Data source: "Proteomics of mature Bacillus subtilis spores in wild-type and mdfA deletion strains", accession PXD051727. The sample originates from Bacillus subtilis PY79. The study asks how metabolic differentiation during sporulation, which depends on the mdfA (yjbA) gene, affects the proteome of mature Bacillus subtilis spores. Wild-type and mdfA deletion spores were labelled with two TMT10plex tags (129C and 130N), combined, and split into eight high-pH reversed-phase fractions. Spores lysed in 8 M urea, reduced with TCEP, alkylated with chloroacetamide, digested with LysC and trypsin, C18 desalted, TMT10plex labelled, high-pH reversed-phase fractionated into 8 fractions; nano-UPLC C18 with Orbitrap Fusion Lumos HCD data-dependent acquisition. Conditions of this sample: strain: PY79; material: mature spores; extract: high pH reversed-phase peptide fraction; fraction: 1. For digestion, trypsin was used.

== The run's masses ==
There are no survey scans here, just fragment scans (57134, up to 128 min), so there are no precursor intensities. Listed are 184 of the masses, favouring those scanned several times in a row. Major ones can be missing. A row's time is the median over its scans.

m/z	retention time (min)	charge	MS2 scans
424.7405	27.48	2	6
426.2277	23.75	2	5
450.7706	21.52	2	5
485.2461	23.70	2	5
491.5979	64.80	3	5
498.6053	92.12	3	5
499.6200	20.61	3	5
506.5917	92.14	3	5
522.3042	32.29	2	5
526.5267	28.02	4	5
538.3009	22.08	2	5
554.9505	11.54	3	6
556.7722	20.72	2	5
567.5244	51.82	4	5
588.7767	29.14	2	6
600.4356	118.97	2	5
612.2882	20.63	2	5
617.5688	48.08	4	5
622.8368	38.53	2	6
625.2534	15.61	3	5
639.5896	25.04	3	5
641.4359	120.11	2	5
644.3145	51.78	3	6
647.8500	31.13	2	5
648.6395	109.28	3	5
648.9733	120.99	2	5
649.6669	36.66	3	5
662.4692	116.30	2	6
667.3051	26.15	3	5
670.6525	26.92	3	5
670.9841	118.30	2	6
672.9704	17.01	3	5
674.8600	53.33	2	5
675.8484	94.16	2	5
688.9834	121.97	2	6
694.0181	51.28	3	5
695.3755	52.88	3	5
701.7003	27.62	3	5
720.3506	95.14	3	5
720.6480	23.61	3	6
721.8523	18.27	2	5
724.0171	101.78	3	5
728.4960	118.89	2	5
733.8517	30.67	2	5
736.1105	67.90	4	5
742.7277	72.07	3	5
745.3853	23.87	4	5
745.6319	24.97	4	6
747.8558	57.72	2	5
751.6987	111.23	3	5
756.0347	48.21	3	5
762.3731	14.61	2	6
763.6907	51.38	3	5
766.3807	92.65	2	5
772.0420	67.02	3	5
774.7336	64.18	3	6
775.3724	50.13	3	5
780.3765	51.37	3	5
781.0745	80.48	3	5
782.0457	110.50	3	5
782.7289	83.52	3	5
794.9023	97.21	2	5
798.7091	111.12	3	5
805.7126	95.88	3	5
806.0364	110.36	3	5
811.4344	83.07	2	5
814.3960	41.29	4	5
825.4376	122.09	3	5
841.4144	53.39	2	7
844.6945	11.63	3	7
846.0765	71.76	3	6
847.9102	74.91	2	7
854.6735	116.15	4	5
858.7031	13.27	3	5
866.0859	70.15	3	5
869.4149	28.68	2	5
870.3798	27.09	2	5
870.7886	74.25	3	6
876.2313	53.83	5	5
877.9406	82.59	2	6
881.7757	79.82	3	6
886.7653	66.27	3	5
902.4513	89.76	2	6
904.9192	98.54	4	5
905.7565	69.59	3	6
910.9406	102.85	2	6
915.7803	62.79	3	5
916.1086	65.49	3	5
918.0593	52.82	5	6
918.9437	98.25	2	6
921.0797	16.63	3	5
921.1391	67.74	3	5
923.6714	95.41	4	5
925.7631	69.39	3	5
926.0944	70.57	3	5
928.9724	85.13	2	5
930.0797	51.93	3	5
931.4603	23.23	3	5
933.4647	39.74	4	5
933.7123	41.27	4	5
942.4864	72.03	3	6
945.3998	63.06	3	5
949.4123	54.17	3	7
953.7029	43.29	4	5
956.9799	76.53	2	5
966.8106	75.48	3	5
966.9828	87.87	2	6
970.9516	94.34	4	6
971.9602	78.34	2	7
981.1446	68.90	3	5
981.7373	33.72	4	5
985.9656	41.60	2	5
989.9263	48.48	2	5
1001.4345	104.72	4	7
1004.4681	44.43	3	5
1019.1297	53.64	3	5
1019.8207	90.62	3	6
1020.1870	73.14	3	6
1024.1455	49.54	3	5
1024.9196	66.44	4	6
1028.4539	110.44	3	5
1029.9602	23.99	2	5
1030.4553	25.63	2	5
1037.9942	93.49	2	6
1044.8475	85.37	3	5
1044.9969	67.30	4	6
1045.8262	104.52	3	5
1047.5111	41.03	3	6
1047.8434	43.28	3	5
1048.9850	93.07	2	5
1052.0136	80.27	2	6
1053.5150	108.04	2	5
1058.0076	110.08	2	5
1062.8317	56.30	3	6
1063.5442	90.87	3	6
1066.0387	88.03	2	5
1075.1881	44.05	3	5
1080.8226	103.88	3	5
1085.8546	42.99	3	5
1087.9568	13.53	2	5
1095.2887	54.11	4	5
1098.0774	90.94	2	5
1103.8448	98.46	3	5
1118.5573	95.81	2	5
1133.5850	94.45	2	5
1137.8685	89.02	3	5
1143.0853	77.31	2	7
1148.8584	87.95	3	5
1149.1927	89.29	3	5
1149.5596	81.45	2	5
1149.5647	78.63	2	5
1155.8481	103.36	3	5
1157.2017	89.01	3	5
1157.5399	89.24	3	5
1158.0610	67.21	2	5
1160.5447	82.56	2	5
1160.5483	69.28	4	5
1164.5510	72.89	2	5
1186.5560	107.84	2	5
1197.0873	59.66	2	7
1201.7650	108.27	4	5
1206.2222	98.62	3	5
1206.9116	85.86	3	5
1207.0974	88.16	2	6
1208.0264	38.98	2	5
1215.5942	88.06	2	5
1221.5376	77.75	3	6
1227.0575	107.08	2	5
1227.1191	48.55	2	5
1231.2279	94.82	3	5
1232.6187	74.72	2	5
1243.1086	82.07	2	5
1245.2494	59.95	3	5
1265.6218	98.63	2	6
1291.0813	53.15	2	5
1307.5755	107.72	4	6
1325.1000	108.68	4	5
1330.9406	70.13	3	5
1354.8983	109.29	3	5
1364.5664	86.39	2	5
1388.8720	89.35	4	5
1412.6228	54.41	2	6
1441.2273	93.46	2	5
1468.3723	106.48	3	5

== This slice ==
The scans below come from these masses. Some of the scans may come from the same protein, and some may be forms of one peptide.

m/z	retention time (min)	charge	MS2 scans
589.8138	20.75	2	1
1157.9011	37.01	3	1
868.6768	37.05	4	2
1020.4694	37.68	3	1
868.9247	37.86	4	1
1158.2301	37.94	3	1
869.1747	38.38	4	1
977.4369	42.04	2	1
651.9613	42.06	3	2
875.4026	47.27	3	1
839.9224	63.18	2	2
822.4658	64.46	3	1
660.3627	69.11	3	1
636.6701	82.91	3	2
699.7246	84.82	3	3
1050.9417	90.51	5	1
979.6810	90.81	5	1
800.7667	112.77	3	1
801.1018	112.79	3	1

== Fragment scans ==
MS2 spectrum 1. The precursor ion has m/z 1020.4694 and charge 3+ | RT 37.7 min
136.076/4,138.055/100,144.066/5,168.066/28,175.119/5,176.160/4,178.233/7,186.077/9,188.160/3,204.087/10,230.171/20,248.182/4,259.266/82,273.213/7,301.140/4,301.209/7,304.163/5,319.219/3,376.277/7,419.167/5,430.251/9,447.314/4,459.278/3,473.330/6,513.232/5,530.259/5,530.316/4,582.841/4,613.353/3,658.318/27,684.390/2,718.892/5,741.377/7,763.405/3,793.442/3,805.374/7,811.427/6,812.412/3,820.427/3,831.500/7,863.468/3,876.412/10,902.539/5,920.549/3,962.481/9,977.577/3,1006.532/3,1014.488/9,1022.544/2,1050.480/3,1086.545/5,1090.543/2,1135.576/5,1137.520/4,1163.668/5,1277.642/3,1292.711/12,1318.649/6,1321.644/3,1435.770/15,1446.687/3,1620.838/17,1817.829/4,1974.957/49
Proposed sequence: [TMT6plex]-AM[Oxidation]NQDAPIYQGSGGGSAASN[Deamidated]DDEEAK[TMT6plex] isolated at M+1
Chance of being right: 0.90
Explained peaks: 376.28 = y1+, 447.31 = y2+, 820.43 = y5+, 1050.48 = y7+, 1137.52 = y8+, 301.21 = b1+, 805.37 = b5+, 876.41 = b6+, 1086.55 = b8+, 741.38 = b5-CH4SO+, 812.41 = b6-CH4SO+, 1022.54 = b8-CH4SO+, 273.21 = a1+, 136.08 = Y immonium, 230.17 = tag ion

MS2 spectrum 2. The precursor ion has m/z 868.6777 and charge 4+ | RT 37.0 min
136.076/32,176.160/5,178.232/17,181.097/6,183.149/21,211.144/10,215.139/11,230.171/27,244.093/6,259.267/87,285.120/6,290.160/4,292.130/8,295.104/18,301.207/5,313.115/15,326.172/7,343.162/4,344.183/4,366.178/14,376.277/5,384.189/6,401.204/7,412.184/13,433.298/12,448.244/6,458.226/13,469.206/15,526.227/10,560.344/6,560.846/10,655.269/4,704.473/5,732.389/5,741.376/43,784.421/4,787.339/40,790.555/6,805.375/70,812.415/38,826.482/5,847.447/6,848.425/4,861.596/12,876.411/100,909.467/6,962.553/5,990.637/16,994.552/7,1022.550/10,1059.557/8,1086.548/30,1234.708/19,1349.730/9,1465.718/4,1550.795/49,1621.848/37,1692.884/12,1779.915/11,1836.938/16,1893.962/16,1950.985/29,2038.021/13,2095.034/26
Proposed sequence: [TMT6plex]-AM[Oxidation]NQDAPIYQGSGGGSAASNDDEEAK[TMT6plex]GK[TMT6plex]
Chance of being right: 0.99
Explained peaks: 376.28 = y1+, 433.30 = y2+, 790.56 = y3+, 861.60 = y4+, 990.64 = y5+, 560.34 = y6++, 1234.71 = y7+, 1349.73 = y8+, 732.39 = y9++, 1621.85 = y11+, 1692.88 = y12+, 1779.92 = y13+, 1836.94 = y14+, 1893.96 = y15+, 1950.99 = y16+, 2038.02 = y17+, 2095.03 = y18+, 301.21 = b1+, 448.24 = b2+, 805.38 = b5+, 876.41 = b6+, 1086.55 = b8+, 741.38 = b5-CH4SO+, 812.42 = b6-CH4SO+, 909.47 = b7-CH4SO+, 1022.55 = b8-CH4SO+, 183.15 = internal PI-CO, 211.14 = internal PI, 244.09 = internal QD, 292.13 = internal YQ, 412.18 = internal QDAP, 136.08 = Y immonium, 230.17 = tag ion

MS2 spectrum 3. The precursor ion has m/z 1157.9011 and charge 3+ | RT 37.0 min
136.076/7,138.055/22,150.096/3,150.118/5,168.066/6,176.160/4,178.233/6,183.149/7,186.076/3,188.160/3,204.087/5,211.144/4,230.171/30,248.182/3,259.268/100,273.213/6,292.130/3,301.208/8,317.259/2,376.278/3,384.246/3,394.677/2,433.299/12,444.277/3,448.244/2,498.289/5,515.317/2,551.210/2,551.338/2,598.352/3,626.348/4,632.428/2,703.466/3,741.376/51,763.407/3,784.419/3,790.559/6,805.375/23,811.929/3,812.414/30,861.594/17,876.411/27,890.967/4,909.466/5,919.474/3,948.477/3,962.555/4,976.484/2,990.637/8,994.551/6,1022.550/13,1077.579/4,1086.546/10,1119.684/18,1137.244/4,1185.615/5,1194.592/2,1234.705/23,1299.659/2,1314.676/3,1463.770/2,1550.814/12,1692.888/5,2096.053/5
The same neutral mass as scan 2, at another charge and at about the same time. The peaks in common include that scan's b8+, y1+, y2+, y3+, y4+, y5+, y7+ and y12+.
Proposed sequence: [TMT6plex]-AM[Oxidation]NQDAPIYQGSGGGSAASNDDEEAK[TMT6plex]GK[TMT6plex]
Chance of being right: 0.99
Explained peaks: 376.28 = y1+, 433.30 = y2+, 790.56 = y3+, 861.59 = y4+, 990.64 = y5+, 1119.68 = y6+, 1234.71 = y7+, 1463.77 = y9+, 1550.81 = y10+, 1692.89 = y12+, 301.21 = b1+, 448.24 = b2+, 805.38 = b5+, 876.41 = b6+, 1086.55 = b8+, 551.34 = y6-H2O++, 384.25 = b2-CH4SO+, 498.29 = b3-CH4SO+, 626.35 = b4-CH4SO+, 741.38 = b5-CH4SO+, 812.41 = b6-CH4SO+, 909.47 = b7-CH4SO+, 1022.55 = b8-CH4SO+, 1185.62 = b9-CH4SO+, 273.21 = a1+, 136.08 = Y immonium, 230.17 = tag ion

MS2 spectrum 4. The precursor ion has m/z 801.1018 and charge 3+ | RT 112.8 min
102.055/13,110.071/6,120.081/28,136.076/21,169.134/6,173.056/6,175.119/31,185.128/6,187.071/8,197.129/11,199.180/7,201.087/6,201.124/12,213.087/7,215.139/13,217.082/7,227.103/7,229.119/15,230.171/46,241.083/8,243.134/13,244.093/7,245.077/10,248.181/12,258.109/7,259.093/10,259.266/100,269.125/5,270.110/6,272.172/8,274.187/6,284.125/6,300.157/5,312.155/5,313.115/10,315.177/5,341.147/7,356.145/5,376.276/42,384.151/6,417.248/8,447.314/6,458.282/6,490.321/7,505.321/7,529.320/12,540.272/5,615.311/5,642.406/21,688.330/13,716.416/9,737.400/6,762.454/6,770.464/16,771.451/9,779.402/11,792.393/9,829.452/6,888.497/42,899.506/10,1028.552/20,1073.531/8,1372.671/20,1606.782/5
Proposed sequence: [TMT6plex]-IDALQEELEEIPVIQEFR isolated at M+1
Chance of being right: 0.90
Explained peaks: 175.12 = y1+, 888.50 = y7+, 458.28 = b2+, 529.32 = b3+, 642.41 = b4+, 770.46 = b5+, 899.51 = b6+, 1028.55 = b7+, 300.16 = internal DAL, 102.06 = E immonium, 120.08 = F immonium, 230.17 = tag ion

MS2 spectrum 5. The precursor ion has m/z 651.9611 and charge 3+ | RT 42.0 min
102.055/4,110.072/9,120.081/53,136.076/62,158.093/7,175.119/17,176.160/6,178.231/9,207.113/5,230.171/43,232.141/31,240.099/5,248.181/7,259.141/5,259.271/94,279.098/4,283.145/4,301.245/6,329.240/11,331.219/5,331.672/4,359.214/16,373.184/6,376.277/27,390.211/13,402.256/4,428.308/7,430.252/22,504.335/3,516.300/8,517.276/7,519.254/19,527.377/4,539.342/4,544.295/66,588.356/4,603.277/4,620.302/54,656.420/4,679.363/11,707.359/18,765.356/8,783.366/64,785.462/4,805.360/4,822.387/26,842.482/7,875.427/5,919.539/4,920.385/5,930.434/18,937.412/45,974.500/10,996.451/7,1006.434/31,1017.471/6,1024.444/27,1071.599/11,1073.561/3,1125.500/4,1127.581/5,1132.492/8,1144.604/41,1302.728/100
Proposed sequence: [TMT6plex]-EANYDDSFYTENTR
Chance of being right: 0.99
Explained peaks: 175.12 = y1+, 390.21 = y3+, 519.25 = y4+, 620.30 = y5+, 783.37 = y6+, 930.43 = y7+, 1017.47 = y8+, 1132.49 = y9+, 359.21 = b1+, 430.25 = b2+, 544.30 = b3+, 707.36 = b4+, 822.39 = b5+, 937.41 = b6+, 1024.44 = b7+, 158.09 = y1-NH3+, 259.14 = y2-NH3+, 373.18 = y3-NH3+, 603.28 = y5-NH3+, 765.36 = y6-H2O+, 805.36 = b5-NH3+, 920.39 = b6-NH3+, 1006.43 = b7-H2O+, 331.22 = a1+, 402.26 = a2+, 516.30 = a3+, 679.36 = a4+, 996.45 = a7+, 279.10 = internal YD, 102.06 = E immonium, 120.08 = F immonium, 136.08 = Y immonium, 230.17 = tag ion

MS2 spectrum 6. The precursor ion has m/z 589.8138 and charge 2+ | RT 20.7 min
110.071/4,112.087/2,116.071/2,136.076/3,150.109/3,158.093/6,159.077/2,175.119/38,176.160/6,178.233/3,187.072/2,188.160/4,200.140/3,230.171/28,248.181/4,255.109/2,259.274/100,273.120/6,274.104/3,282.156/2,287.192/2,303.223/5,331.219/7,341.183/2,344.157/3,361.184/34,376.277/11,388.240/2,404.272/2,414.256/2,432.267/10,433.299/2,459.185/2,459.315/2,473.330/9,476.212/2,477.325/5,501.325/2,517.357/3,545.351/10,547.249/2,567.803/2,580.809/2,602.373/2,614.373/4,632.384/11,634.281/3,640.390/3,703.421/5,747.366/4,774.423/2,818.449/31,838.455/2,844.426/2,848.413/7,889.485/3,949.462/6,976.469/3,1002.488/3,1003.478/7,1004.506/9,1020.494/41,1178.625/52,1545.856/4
Proposed sequence: [TMT6plex]-TTLSADADR
Chance of being right: 0.99
Explained peaks: 175.12 = y1+, 361.18 = y3+, 476.21 = y4+, 547.25 = y5+, 634.28 = y6+, 747.37 = y7+, 848.41 = y8+, 331.22 = b1+, 432.27 = b2+, 545.35 = b3+, 632.38 = b4+, 703.42 = b5+, 818.45 = b6+, 889.49 = b7+, 1004.51 = b8+, 158.09 = y1-NH3+, 273.12 = y2-NH3+, 344.16 = y3-NH3+, 459.19 = y4-NH3+, 414.26 = b2-H2O+, 614.37 = b4-H2O+, 303.22 = a1+, 404.27 = a2+, 517.36 = a3+, 580.81 = prec-H2O++, 1178.63 = prec+, 274.10 = internal SAD, 112.09 = R-NH3 immonium, 230.17 = tag ion

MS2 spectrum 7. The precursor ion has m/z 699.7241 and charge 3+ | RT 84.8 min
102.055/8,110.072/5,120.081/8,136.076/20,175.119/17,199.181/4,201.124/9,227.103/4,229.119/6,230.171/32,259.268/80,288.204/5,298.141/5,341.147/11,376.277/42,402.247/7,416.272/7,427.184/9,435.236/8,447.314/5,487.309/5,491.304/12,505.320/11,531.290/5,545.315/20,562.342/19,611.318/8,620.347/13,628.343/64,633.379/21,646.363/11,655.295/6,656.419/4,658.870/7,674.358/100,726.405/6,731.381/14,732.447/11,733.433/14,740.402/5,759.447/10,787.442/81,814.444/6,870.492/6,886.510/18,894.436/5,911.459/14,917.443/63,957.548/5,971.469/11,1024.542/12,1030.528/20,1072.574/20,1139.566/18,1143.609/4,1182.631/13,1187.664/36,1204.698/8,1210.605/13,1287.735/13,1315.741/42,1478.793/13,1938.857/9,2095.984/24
Proposed sequence: LTAQEIEDAPAIIVAADK[TMT6plex]
Chance of being right: 0.90
Explained peaks: 376.28 = y1+, 491.30 = y2+, 562.34 = y3+, 633.38 = y4+, 732.45 = y5+, 971.47 = b9+, 1139.57 = b11+, 545.32 = y3-NH3+, 102.06 = E immonium, 230.17 = tag ion
Likely co-fragmented peptide: [TMT6plex]-SVEELVADLNAVPENIR, charge 3, m/z 699.72; its peaks: 175.12 = y1+, 288.20 = y2+, 402.25 = y3+, 416.27 = b2+, 531.29 = y4+, 628.34 = y5+, 674.36 = b4+, 787.44 = b5+, 886.51 = b6+, 957.55 = b7+, 1072.57 = b8+

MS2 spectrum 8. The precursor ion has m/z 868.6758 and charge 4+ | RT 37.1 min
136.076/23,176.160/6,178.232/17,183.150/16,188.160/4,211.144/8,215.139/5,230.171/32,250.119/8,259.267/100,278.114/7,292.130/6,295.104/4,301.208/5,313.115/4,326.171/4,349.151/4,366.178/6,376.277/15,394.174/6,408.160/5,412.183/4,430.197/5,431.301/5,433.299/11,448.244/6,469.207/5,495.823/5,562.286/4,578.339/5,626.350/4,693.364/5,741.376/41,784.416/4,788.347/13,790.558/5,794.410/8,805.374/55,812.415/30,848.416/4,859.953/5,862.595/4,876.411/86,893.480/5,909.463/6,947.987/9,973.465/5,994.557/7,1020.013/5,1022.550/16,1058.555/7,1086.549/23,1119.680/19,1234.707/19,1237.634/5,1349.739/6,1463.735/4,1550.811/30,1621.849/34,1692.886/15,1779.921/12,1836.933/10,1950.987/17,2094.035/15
Same neutral mass as scan 3, in a different charge state and at about the same time. Shared peaks include scan 3's b8+, y1+, y2+, y3+, y6+, y7+, y10+ and y12+.
Proposed sequence: [TMT6plex]-AM[Oxidation]NQDAPIYQGSGGGSAASNDDEEAK[TMT6plex]GK[TMT6plex]
Chance of being right: 0.99
Explained peaks: 376.28 = y1+, 433.30 = y2+, 790.56 = y3+, 431.30 = y4++, 495.82 = y5++, 1119.68 = y6+, 1234.71 = y7+, 1349.74 = y8+, 1550.81 = y10+, 1621.85 = y11+, 1692.89 = y12+, 1779.92 = y13+, 1836.93 = y14+, 1950.99 = y16+, 301.21 = b1+, 448.24 = b2+, 562.29 = b3+, 805.37 = b5+, 876.41 = b6+, 973.47 = b7+, 1086.55 = b8+, 626.35 = b4-CH4SO+, 741.38 = b5-CH4SO+, 788.35 = b5-NH3+, 812.42 = b6-CH4SO+, 909.46 = b7-CH4SO+, 1022.55 = b8-CH4SO+, 848.42 = a6+, 1058.56 = a8+, 183.15 = internal PI-CO, 211.14 = internal PI, 292.13 = internal YQ, 349.15 = internal YQG, 412.18 = internal QDAP, 136.08 = Y immonium, 230.17 = tag ion

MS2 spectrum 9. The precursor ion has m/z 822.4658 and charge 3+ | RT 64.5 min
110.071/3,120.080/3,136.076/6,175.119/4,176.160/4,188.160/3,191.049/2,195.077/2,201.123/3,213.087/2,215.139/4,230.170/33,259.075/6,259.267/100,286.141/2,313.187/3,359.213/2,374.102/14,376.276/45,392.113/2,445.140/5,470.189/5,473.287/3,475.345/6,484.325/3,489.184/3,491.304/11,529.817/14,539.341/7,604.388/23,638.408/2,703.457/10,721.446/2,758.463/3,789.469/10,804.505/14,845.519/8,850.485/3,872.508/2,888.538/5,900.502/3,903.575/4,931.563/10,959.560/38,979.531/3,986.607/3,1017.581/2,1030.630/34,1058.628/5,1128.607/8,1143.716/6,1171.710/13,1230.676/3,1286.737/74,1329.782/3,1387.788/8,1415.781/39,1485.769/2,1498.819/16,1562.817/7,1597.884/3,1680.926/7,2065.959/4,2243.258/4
Proposed sequence: [TMT6plex]-EK[TMT6plex]ENVIDEM[Oxidation]VTVLDK[TMT6plex]
Chance of being right: 0.99
Explained peaks: 376.28 = y1+, 491.30 = y2+, 604.39 = y3+, 703.46 = y4+, 804.51 = y5+, 903.58 = y6+, 359.21 = b1+, 845.52 = b3+, 959.56 = b4+, 1058.63 = b5+, 529.82 = b5++, 1171.71 = b6+, 1286.74 = b7+, 1415.78 = b8+, 1562.82 = b9+, 986.61 = y7-CH4SO+, 1230.68 = y9-CH4SO+, 1498.82 = b9-CH4SO+, 1597.88 = b10-CH4SO+, 979.53 = b13-NH3++, 931.56 = a4+, 1030.63 = a5+, 1143.72 = a6+, 1387.79 = a8+, 201.12 = internal VT, 374.10 = internal DEM[Oxidation]-H2O, 392.11 = internal DEM[Oxidation], 230.17 = tag ion

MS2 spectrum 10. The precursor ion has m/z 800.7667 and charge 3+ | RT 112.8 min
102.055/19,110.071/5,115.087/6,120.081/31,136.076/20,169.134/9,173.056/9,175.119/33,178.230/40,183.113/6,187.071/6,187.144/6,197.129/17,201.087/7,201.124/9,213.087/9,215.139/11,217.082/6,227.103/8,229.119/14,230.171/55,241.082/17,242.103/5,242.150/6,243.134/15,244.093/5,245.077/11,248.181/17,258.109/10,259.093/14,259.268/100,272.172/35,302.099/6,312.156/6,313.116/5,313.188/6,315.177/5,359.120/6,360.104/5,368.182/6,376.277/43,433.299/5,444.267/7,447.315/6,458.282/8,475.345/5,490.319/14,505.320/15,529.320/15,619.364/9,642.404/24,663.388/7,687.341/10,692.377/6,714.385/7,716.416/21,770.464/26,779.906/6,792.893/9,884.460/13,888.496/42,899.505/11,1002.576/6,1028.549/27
Proposed sequence: [TMT6plex]-IDALQEELEEIPVIQEFR
Chance of being right: 0.99
Explained peaks: 175.12 = y1+, 692.38 = y5+, 888.50 = y7+, 458.28 = b2+, 529.32 = b3+, 642.40 = b4+, 770.46 = b5+, 899.51 = b6+, 1028.55 = b7+, 313.19 = internal ALQ, 714.39 = internal PVIQEF, 102.06 = E immonium, 120.08 = F immonium, 230.17 = tag ion

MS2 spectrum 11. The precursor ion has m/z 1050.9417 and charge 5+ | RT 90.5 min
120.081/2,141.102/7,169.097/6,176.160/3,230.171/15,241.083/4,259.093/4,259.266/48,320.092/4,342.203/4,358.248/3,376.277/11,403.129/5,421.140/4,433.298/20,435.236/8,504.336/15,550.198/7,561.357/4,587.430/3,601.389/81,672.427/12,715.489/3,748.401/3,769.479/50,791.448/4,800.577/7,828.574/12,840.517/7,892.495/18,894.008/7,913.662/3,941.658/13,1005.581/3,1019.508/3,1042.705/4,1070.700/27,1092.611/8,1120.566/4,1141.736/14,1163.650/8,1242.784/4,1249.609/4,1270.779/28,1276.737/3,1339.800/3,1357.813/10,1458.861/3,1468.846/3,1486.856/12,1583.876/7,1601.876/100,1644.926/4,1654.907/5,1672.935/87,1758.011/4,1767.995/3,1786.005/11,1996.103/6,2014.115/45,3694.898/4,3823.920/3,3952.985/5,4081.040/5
Proposed sequence: [TMT6plex]-K[TMT6plex]QLLEAESEDAIIDIINQHDK[TMT6plex]DDDEEEEEEEAAPAPAGK[TMT6plex]
Chance of being right: 0.90
Explained peaks: 376.28 = y1+, 433.30 = y2+, 504.34 = y3+, 601.39 = y4+, 672.43 = y5+, 769.48 = y6+, 840.52 = y7+, 587.43 = b1+, 715.49 = b2+, 358.25 = b2++, 828.57 = b3+, 941.66 = b4+, 1070.70 = b5+, 1141.74 = b6+, 1270.78 = b7+, 1357.81 = b8+, 1486.86 = b9+, 1601.88 = b10+, 1672.94 = b11+, 1786.01 = b12+, 2014.12 = b14+, 3694.90 = b26+, 3823.92 = b27+, 3952.99 = b28+, 1339.80 = b8-H2O+, 1468.85 = b9-H2O+, 1583.88 = b10-H2O+, 1654.91 = b11-H2O+, 1768.00 = b12-H2O+, 1996.10 = b14-H2O+, 800.58 = a3+, 913.66 = a4+, 1042.71 = a5+, 1242.78 = a7+, 1458.86 = a9+, 1644.93 = a11+, 1758.01 = a12+, 141.10 = internal AP-CO, 169.10 = internal AP, 241.08 = internal EE-H2O, 259.09 = internal EE, 342.20 = internal IID, 230.17 = tag ion

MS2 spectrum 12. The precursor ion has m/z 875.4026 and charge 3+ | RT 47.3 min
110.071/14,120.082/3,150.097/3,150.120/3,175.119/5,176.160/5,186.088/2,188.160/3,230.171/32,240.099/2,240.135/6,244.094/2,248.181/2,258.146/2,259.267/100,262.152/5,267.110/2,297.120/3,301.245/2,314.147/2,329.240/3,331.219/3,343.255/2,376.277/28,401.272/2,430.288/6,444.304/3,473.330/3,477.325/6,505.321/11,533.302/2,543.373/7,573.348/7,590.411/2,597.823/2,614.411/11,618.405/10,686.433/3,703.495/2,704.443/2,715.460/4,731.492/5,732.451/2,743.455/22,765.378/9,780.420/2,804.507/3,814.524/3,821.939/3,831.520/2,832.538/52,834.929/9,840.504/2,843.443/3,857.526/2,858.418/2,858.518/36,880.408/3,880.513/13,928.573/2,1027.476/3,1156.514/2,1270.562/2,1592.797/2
Proposed sequence: [TMT6plex]-VTIAEHANEC[Carbamidomethyl]NEFDSSSIESR
Chance of being right: 0.90
Explained peaks: 175.12 = y1+, 262.15 = y2+, 765.38 = y7+, 880.41 = y8+, 1027.48 = y9+, 1156.51 = y10+, 1270.56 = y11+, 329.24 = b1+, 430.29 = b2+, 543.37 = b3+, 614.41 = b4+, 743.46 = b5+, 880.51 = b6+, 533.30 = b8++, 597.82 = b9++, 301.25 = a1+, 715.46 = a5+, 110.07 = H immonium, 120.08 = F immonium, 230.17 = tag ion

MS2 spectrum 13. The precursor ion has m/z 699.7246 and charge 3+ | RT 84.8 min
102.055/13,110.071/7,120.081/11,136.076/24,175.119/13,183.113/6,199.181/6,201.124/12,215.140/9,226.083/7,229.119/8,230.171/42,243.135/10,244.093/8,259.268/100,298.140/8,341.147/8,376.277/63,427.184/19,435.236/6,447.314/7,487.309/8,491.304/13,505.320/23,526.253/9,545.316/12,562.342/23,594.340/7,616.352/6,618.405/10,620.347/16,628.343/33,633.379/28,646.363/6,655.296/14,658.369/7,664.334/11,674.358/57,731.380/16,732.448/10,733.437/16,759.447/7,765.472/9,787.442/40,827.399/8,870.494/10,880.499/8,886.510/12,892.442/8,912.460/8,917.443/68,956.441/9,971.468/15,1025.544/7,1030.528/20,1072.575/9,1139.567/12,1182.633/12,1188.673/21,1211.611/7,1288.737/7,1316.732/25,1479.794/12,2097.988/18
Same precursor as scan 7 and at about the same time. The peaks in common include scan 7's b9+, b11+, y1+, y2+, y3+, y4+ and y5+.
Proposed sequence: LTAQEIEDAPAIIVAADK[TMT6plex]
Chance of being right: 0.90
Explained peaks: 376.28 = y1+, 491.30 = y2+, 562.34 = y3+, 633.38 = y4+, 732.45 = y5+, 215.14 = b2+, 971.47 = b9+, 1139.57 = b11+, 545.32 = y3-NH3+, 616.35 = y4-NH3+, 526.25 = b5-NH3+, 102.06 = E immonium, 230.17 = tag ion

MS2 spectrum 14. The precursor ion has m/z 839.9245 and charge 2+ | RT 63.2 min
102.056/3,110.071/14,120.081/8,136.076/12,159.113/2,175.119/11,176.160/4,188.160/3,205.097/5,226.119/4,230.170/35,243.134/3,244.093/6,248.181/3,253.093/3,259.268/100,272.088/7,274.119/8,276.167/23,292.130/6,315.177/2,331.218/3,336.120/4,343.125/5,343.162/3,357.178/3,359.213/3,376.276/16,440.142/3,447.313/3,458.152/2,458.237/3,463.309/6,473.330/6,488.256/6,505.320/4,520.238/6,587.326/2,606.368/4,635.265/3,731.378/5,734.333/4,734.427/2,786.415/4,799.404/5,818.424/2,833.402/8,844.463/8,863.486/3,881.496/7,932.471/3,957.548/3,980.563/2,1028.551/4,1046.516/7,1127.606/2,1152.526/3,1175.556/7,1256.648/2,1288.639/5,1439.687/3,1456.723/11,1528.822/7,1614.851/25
Proposed sequence: FGSVLENVVVDEDTR
Chance of being right: 0.90
Explained peaks: 175.12 = y1+, 276.17 = y2+, 520.24 = y4+, 635.27 = y5+, 734.33 = y6+, 833.40 = y7+, 932.47 = y8+, 1046.52 = y9+, 1175.56 = y10+, 205.10 = b2+, 292.13 = b3+, 1288.64 = b12+, 1456.72 = y13-H2O+, 274.12 = b3-H2O+, 343.16 = internal ENV, 357.18 = internal LEN, 102.06 = E immonium, 120.08 = F immonium

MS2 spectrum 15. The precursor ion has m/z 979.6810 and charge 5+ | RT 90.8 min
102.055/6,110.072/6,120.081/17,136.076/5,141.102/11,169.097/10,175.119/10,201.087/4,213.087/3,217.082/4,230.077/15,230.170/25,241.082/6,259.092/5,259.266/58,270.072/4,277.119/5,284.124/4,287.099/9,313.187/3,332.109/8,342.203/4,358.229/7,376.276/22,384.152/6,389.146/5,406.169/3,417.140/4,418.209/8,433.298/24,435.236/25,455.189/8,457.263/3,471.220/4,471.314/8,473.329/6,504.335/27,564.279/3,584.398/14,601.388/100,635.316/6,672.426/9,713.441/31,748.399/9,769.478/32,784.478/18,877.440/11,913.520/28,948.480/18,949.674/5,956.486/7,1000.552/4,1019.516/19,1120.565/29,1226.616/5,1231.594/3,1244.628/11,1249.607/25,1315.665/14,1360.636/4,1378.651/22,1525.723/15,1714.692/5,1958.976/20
Proposed sequence: [TMT6plex]-QLLEAESEDAIIDIINQHDK[TMT6plex]DDDEEEEEEEAAPAPAGK[TMT6plex] isolated at M+1
Chance of being right: 0.50
Other contenders: [TMT6plex]-QLLEAESEDAIIDIIN[Deamidated]QHDK[TMT6plex]DDDEEEEEEEAAPAPAGK[TMT6plex] - 0.30; [TMT6plex]-QLLEAESEDAIIDIINQ[Deamidated]HDK[TMT6plex]DDDEEEEEEEAAPAPAGK[TMT6plex] - 0.10
Explained peaks for the leading candidate: 376.28 = y1+, 433.30 = y2+, 504.34 = y3+, 601.39 = y4+, 672.43 = y5+, 769.48 = y6+, 358.23 = b1+, 471.31 = b2+, 584.40 = b3+, 713.44 = b4+, 784.48 = b5+, 913.52 = b6+, 1000.55 = b7+, 1244.63 = b9+, 1315.67 = b10+, 1226.62 = b9-H2O+, 141.10 = internal AP-CO, 169.10 = internal AP, 201.09 = internal EA, 217.08 = internal ES, 241.08 = internal EE-H2O, 259.09 = internal EE, 332.11 = internal SED, 342.20 = internal IID, 102.06 = E immonium, 110.07 = H immonium, 230.17 = tag ion

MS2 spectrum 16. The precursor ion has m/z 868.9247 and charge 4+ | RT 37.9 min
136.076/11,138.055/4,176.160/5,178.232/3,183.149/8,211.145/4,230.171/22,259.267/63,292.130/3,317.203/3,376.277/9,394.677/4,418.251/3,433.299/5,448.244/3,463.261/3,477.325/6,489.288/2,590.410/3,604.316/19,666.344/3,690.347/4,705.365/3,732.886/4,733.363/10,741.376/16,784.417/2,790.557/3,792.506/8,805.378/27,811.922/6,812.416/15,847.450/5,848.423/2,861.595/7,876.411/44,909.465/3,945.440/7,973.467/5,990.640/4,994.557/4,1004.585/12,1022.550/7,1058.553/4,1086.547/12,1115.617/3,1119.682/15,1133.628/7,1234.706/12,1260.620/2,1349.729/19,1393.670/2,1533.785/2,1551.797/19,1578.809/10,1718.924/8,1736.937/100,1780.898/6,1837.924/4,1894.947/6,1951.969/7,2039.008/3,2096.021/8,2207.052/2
Against scan 2, the neutral mass is about 0.99 Da heavier. Recurring here: that scan's b8+, y1+, y2+, y3+, y4+, y5+, y7+ and y8+. Moved by the same mass, divided by the ion's charge: that scan's y9++ to 732.89, y13+ to 1780.90, y14+ to 1837.92, y15+ to 1894.95, y16+ to 1951.97.
Proposed sequence: [TMT6plex]-AM[Oxidation]NQDAPIYQGSGGGSAASN[Deamidated]DDEEAK[TMT6plex]GK[TMT6plex]
Chance of being right: 0.99
Explained peaks: 376.28 = y1+, 433.30 = y2+, 790.56 = y3+, 861.60 = y4+, 990.64 = y5+, 1119.68 = y6+, 1234.71 = y7+, 1349.73 = y8+, 732.89 = y9++, 1551.80 = y10+, 811.92 = y11++, 1780.90 = y13+, 1837.92 = y14+, 1894.95 = y15+, 1951.97 = y16+, 2039.01 = y17+, 2096.02 = y18+, 448.24 = b2+, 690.35 = b4+, 805.38 = b5+, 876.41 = b6+, 973.47 = b7+, 1086.55 = b8+, 1533.79 = y10-H2O+, 2207.05 = y19-NH3+, 741.38 = b5-CH4SO+, 812.42 = b6-CH4SO+, 909.47 = b7-CH4SO+, 1022.55 = b8-CH4SO+, 1058.55 = a8+, 136.08 = Y immonium, 230.17 = tag ion

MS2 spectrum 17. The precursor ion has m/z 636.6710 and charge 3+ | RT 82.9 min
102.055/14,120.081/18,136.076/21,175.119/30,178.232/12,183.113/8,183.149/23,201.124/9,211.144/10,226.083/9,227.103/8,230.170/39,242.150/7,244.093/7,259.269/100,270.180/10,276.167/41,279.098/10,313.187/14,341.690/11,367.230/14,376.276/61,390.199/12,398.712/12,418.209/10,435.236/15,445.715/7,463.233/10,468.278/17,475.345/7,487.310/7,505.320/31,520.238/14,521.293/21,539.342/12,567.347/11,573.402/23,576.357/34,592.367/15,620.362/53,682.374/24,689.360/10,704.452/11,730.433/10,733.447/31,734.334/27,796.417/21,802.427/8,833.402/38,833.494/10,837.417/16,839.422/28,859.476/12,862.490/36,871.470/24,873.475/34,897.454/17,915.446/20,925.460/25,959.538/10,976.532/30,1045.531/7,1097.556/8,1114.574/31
Compared with scan 14, the neutral mass is about 229.16 Da heavier. The peaks in common include scan 14's y1+, y2+, y4+, y6+ and y7+. Shifted by that mass: scan 14's b3+ to 521.29.
Proposed sequence: [TMT6plex]-FGSVLENVVVDEDTR
Chance of being right: 0.99
Explained peaks: 175.12 = y1+, 276.17 = y2+, 520.24 = y4+, 734.33 = y6+, 833.40 = y7+, 521.29 = b3+, 620.36 = b4+, 733.45 = b5+, 862.49 = b6+, 976.53 = b7+, 915.45 = y8-NH3+, 592.37 = a4+, 313.19 = internal NVV, 102.06 = E immonium, 120.08 = F immonium, 230.17 = tag ion

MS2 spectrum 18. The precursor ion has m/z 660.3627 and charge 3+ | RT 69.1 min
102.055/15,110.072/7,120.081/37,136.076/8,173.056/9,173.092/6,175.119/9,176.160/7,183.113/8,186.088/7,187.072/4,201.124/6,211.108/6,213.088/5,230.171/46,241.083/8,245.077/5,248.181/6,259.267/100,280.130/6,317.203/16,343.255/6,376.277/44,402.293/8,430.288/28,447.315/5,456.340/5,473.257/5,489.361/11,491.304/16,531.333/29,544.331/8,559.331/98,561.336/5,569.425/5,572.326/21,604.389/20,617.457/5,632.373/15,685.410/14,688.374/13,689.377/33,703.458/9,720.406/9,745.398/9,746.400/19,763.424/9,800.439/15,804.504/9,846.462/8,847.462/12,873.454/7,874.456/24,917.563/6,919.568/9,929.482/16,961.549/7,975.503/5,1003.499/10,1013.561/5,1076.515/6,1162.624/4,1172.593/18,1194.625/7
Compared with scan 9, the neutral mass is about 486.31 Da lighter. Recurring here: that scan's y1+, y2+, y3+, y4+ and y5+. Shifted by that mass: scan 9's b4+ to 473.26 (b2+ here), b5+ to 572.33 (b3+ here), b6+ to 685.41 (b4+ here), b7+ to 800.44 (b5+ here), b8+ to 929.48 (b6+ here).
Proposed sequence: [TMT6plex]-ENVIDEM[Oxidation]VTVLDK[TMT6plex]
Chance of being right: 0.99
Explained peaks: 376.28 = y1+, 491.30 = y2+, 604.39 = y3+, 703.46 = y4+, 804.50 = y5+, 473.26 = b2+, 572.33 = b3+, 685.41 = b4+, 800.44 = b5+, 929.48 = b6+, 1076.52 = b7+, 1162.62 = y8-NH3+, 544.33 = a3+, 102.06 = E immonium, 230.17 = tag ion

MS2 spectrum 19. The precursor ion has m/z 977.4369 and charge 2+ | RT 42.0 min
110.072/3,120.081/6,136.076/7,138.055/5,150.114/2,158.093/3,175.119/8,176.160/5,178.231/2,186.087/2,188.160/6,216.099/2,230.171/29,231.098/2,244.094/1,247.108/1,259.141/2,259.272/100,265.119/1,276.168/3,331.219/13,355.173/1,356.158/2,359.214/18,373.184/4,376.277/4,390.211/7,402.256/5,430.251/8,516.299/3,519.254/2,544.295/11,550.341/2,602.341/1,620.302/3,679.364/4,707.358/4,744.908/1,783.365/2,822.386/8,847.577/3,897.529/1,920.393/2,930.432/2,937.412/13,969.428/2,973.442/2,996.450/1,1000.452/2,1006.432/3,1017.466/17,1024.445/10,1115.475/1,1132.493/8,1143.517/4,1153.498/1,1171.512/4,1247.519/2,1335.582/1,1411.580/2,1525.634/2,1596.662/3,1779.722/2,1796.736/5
The same neutral mass as scan 5, in a different charge state and at about the same time. The peaks in common include that scan's y1+, y3+, y4+, y5+, y6+, y7+, y8+ and y9+.
Proposed sequence: [TMT6plex]-EANYDDSFYTENTR
Chance of being right: 0.99
Explained peaks: 175.12 = y1+, 276.17 = y2+, 390.21 = y3+, 519.25 = y4+, 620.30 = y5+, 783.37 = y6+, 930.43 = y7+, 1017.47 = y8+, 1132.49 = y9+, 1247.52 = y10+, 359.21 = b1+, 430.25 = b2+, 544.30 = b3+, 707.36 = b4+, 822.39 = b5+, 937.41 = b6+, 1024.45 = b7+, 1171.51 = b8+, 158.09 = y1-NH3+, 259.14 = y2-NH3+, 373.18 = y3-NH3+, 1115.48 = y9-NH3+, 920.39 = b6-NH3+, 1006.43 = b7-H2O+, 1153.50 = b8-H2O+, 331.22 = a1+, 402.26 = a2+, 516.30 = a3+, 679.36 = a4+, 996.45 = a7+, 1143.52 = a8+, 186.09 = internal AN, 216.10 = internal NT, 231.10 = internal TE, 244.09 = internal EN, 247.11 = internal YT-H2O, 265.12 = internal YT, 120.08 = F immonium, 136.08 = Y immonium, 230.17 = tag ion

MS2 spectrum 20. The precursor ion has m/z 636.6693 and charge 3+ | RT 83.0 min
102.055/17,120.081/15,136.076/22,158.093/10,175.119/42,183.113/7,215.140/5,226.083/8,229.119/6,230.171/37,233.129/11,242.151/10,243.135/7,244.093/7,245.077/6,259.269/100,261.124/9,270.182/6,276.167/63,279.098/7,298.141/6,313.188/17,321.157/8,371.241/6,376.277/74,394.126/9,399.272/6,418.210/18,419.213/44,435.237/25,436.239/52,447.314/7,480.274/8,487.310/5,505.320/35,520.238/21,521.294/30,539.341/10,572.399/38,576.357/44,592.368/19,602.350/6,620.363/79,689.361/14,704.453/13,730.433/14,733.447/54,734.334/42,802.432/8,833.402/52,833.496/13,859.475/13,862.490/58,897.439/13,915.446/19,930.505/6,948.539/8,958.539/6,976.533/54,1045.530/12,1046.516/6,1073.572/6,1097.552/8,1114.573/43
Same precursor as scan 17 and at about the same time. Recurring here: that scan's b5+, b6+, b7+, y1+, y2+, y4+, y6+ and y7+.
Proposed sequence: [TMT6plex]-FGSVLENVVVDEDTR
Chance of being right: 0.99
Explained peaks: 175.12 = y1+, 276.17 = y2+, 520.24 = y4+, 734.33 = y6+, 833.40 = y7+, 1046.52 = y9+, 521.29 = b3+, 620.36 = b4+, 733.45 = b5+, 862.49 = b6+, 976.53 = b7+, 158.09 = y1-NH3+, 915.45 = y8-NH3+, 602.35 = b4-H2O+, 592.37 = a4+, 948.54 = a7+, 313.19 = internal NVV, 102.06 = E immonium, 120.08 = F immonium, 230.17 = tag ion

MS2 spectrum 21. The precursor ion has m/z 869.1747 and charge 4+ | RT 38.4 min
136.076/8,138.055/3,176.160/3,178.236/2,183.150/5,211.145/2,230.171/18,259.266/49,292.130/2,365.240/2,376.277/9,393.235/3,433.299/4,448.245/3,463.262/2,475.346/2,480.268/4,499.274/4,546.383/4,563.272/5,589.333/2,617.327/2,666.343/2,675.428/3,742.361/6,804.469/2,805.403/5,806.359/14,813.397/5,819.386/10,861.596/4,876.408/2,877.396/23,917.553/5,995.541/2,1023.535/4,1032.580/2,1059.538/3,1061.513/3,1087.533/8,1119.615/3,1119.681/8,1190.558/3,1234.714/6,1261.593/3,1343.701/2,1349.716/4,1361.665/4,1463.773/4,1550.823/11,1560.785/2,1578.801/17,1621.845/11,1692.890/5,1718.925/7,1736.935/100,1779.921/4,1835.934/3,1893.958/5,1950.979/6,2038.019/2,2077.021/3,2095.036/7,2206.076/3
Proposed sequence: [TMT6plex]-AM[Oxidation]N[Deamidated]QDAPIYQGSGGGSAASNDDEEAK[TMT6plex]GK[TMT6plex] isolated at M+1
Chance of being right: 0.90
Explained peaks: 376.28 = y1+, 433.30 = y2+, 861.60 = y4+, 1119.68 = y6+, 1234.71 = y7+, 1463.77 = y9+, 1550.82 = y10+, 1621.85 = y11+, 1692.89 = y12+, 1779.92 = y13+, 1893.96 = y15+, 1950.98 = y16+, 2038.02 = y17+, 2095.04 = y18+, 448.25 = b2+, 563.27 = b3+, 806.36 = b5+, 877.40 = b6+, 1087.53 = b8+, 2077.02 = y18-H2O+, 2206.08 = y19-NH3+, 499.27 = b3-CH4SO+, 742.36 = b5-CH4SO+, 813.40 = b6-CH4SO+, 1023.54 = b8-CH4SO+, 1059.54 = a8+, 136.08 = Y immonium, 230.17 = tag ion

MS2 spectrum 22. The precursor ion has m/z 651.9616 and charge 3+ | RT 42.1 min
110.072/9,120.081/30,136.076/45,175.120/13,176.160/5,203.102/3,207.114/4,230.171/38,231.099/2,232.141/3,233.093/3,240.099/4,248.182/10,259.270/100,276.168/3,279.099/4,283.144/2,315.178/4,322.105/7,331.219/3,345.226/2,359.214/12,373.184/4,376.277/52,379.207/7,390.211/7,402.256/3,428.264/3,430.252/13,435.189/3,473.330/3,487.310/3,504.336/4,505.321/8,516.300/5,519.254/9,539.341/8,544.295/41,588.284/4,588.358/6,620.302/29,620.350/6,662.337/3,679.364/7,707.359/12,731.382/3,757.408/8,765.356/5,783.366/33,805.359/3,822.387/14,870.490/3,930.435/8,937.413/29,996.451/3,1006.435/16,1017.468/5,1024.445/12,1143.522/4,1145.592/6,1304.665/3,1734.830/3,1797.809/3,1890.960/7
The same precursor as scan 5 and at about the same time. The peaks in common include scan 5's b7+, y1+, y3+, y4+, y5+, y6+, y7+ and y8+.
Proposed sequence: [TMT6plex]-EANYDDSFYTENTR
Chance of being right: 0.99
Explained peaks: 175.12 = y1+, 276.17 = y2+, 390.21 = y3+, 519.25 = y4+, 620.30 = y5+, 783.37 = y6+, 930.44 = y7+, 1017.47 = y8+, 359.21 = b1+, 430.25 = b2+, 544.30 = b3+, 707.36 = b4+, 822.39 = b5+, 937.41 = b6+, 1024.45 = b7+, 373.18 = y3-NH3+, 765.36 = y6-H2O+, 805.36 = b5-NH3+, 1006.44 = b7-H2O+, 331.22 = a1+, 402.26 = a2+, 516.30 = a3+, 679.36 = a4+, 996.45 = a7+, 203.10 = internal TE-CO, 231.10 = internal TE, 279.10 = internal YD, 120.08 = F immonium, 136.08 = Y immonium, 230.17 = tag ion

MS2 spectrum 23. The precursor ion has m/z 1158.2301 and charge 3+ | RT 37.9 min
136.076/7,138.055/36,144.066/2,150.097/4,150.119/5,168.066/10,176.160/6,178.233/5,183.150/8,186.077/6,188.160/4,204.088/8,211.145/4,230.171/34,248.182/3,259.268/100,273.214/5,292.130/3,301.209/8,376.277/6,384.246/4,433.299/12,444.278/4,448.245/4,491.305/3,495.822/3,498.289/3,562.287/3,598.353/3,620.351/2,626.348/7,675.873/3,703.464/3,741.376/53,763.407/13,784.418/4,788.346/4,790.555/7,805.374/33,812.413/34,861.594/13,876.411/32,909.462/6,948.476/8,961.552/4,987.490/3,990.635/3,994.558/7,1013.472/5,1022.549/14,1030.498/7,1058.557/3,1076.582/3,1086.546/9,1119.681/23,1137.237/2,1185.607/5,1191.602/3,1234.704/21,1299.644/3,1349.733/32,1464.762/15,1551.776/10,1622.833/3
Same neutral mass as scan 16, at another charge and at about the same time. The peaks in common include that scan's y1+, y2+, y3+, y4+, y5+, y6+, y7+ and y8+.
Proposed sequence: [TMT6plex]-AM[Oxidation]NQDAPIYQGSGGGSAASN[Deamidated]DDEEAK[TMT6plex]GK[TMT6plex]
Chance of being right: 0.99
Explained peaks: 376.28 = y1+, 433.30 = y2+, 790.56 = y3+, 861.59 = y4+, 990.64 = y5+, 495.82 = y5++, 1119.68 = y6+, 1234.70 = y7+, 1349.73 = y8+, 1464.76 = y9+, 1622.83 = y11+, 301.21 = b1+, 448.25 = b2+, 562.29 = b3+, 805.37 = b5+, 876.41 = b6+, 1086.55 = b8+, 384.25 = b2-CH4SO+, 498.29 = b3-CH4SO+, 626.35 = b4-CH4SO+, 741.38 = b5-CH4SO+, 788.35 = b5-NH3+, 812.41 = b6-CH4SO+, 909.46 = b7-CH4SO+, 1022.55 = b8-CH4SO+, 1185.61 = b9-CH4SO+, 273.21 = a1+, 1058.56 = a8+, 136.08 = Y immonium, 230.17 = tag ion

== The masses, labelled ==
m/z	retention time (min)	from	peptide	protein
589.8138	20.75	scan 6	[TMT6plex]-TTLSADADR	pckA
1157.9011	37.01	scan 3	[TMT6plex]-AM[Oxidation]NQDAPIYQGSGGGSAASNDDEEAK[TMT6plex]GK[TMT6plex]	fruA
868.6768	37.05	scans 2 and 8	[TMT6plex]-AM[Oxidation]NQDAPIYQGSGGGSAASNDDEEAK[TMT6plex]GK[TMT6plex]	fruA
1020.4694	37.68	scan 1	[TMT6plex]-AM[Oxidation]NQDAPIYQGSGGGSAASN[Deamidated]DDEEAK[TMT6plex] isolated at M+1	fruA
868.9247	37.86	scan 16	[TMT6plex]-AM[Oxidation]NQDAPIYQGSGGGSAASN[Deamidated]DDEEAK[TMT6plex]GK[TMT6plex]	fruA
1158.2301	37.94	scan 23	[TMT6plex]-AM[Oxidation]NQDAPIYQGSGGGSAASN[Deamidated]DDEEAK[TMT6plex]GK[TMT6plex]	fruA
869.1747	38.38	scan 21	[TMT6plex]-AM[Oxidation]N[Deamidated]QDAPIYQGSGGGSAASNDDEEAK[TMT6plex]GK[TMT6plex] isolated at M+1	fruA
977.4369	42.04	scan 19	[TMT6plex]-EANYDDSFYTENTR	pckA
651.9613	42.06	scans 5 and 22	[TMT6plex]-EANYDDSFYTENTR	pckA
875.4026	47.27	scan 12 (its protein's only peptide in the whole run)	[TMT6plex]-VTIAEHANEC[Carbamidomethyl]NEFDSSSIESR	yocD (rests on one peptide)
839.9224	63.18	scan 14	FGSVLENVVVDEDTR	pckA
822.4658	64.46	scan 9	[TMT6plex]-EK[TMT6plex]ENVIDEM[Oxidation]VTVLDK[TMT6plex]	fruA
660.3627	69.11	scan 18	[TMT6plex]-ENVIDEM[Oxidation]VTVLDK[TMT6plex]	fruA
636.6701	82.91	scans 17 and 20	[TMT6plex]-FGSVLENVVVDEDTR	pckA
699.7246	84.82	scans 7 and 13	LTAQEIEDAPAIIVAADK[TMT6plex]	fruA
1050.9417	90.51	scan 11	[TMT6plex]-K[TMT6plex]QLLEAESEDAIIDIINQHDK[TMT6plex]DDDEEEEEEEAAPAPAGK[TMT6plex]	fruA
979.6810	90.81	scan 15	[TMT6plex]-QLLEAESEDAIIDIINQHDK[TMT6plex]DDDEEEEEEEAAPAPAGK[TMT6plex] isolated at M+1 (uncertain)	fruA
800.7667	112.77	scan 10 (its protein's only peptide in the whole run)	[TMT6plex]-IDALQEELEEIPVIQEFR	ymcA (rests on one peptide)
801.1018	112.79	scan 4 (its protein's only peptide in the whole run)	[TMT6plex]-IDALQEELEEIPVIQEFR isolated at M+1	ymcA (rests on one peptide)

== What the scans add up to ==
- Scans 1, 2, 3, 7, 8, 9, 11, 13, 15, 16, 18, 21 and 23: 7 peptides of PTS system fructose-specific EIIABC component (fruA, P71012). These scans cover residues 20-34, 131-169, 217-234 and 265-292 of its 635 residues.
- Scans 5, 6, 14, 17, 19, 20 and 22: 3 peptides of Phosphoenolpyruvate carboxykinase (ATP) (pckA, P54418). These scans cover residues 240-248 and 291-319 of its 527 residues.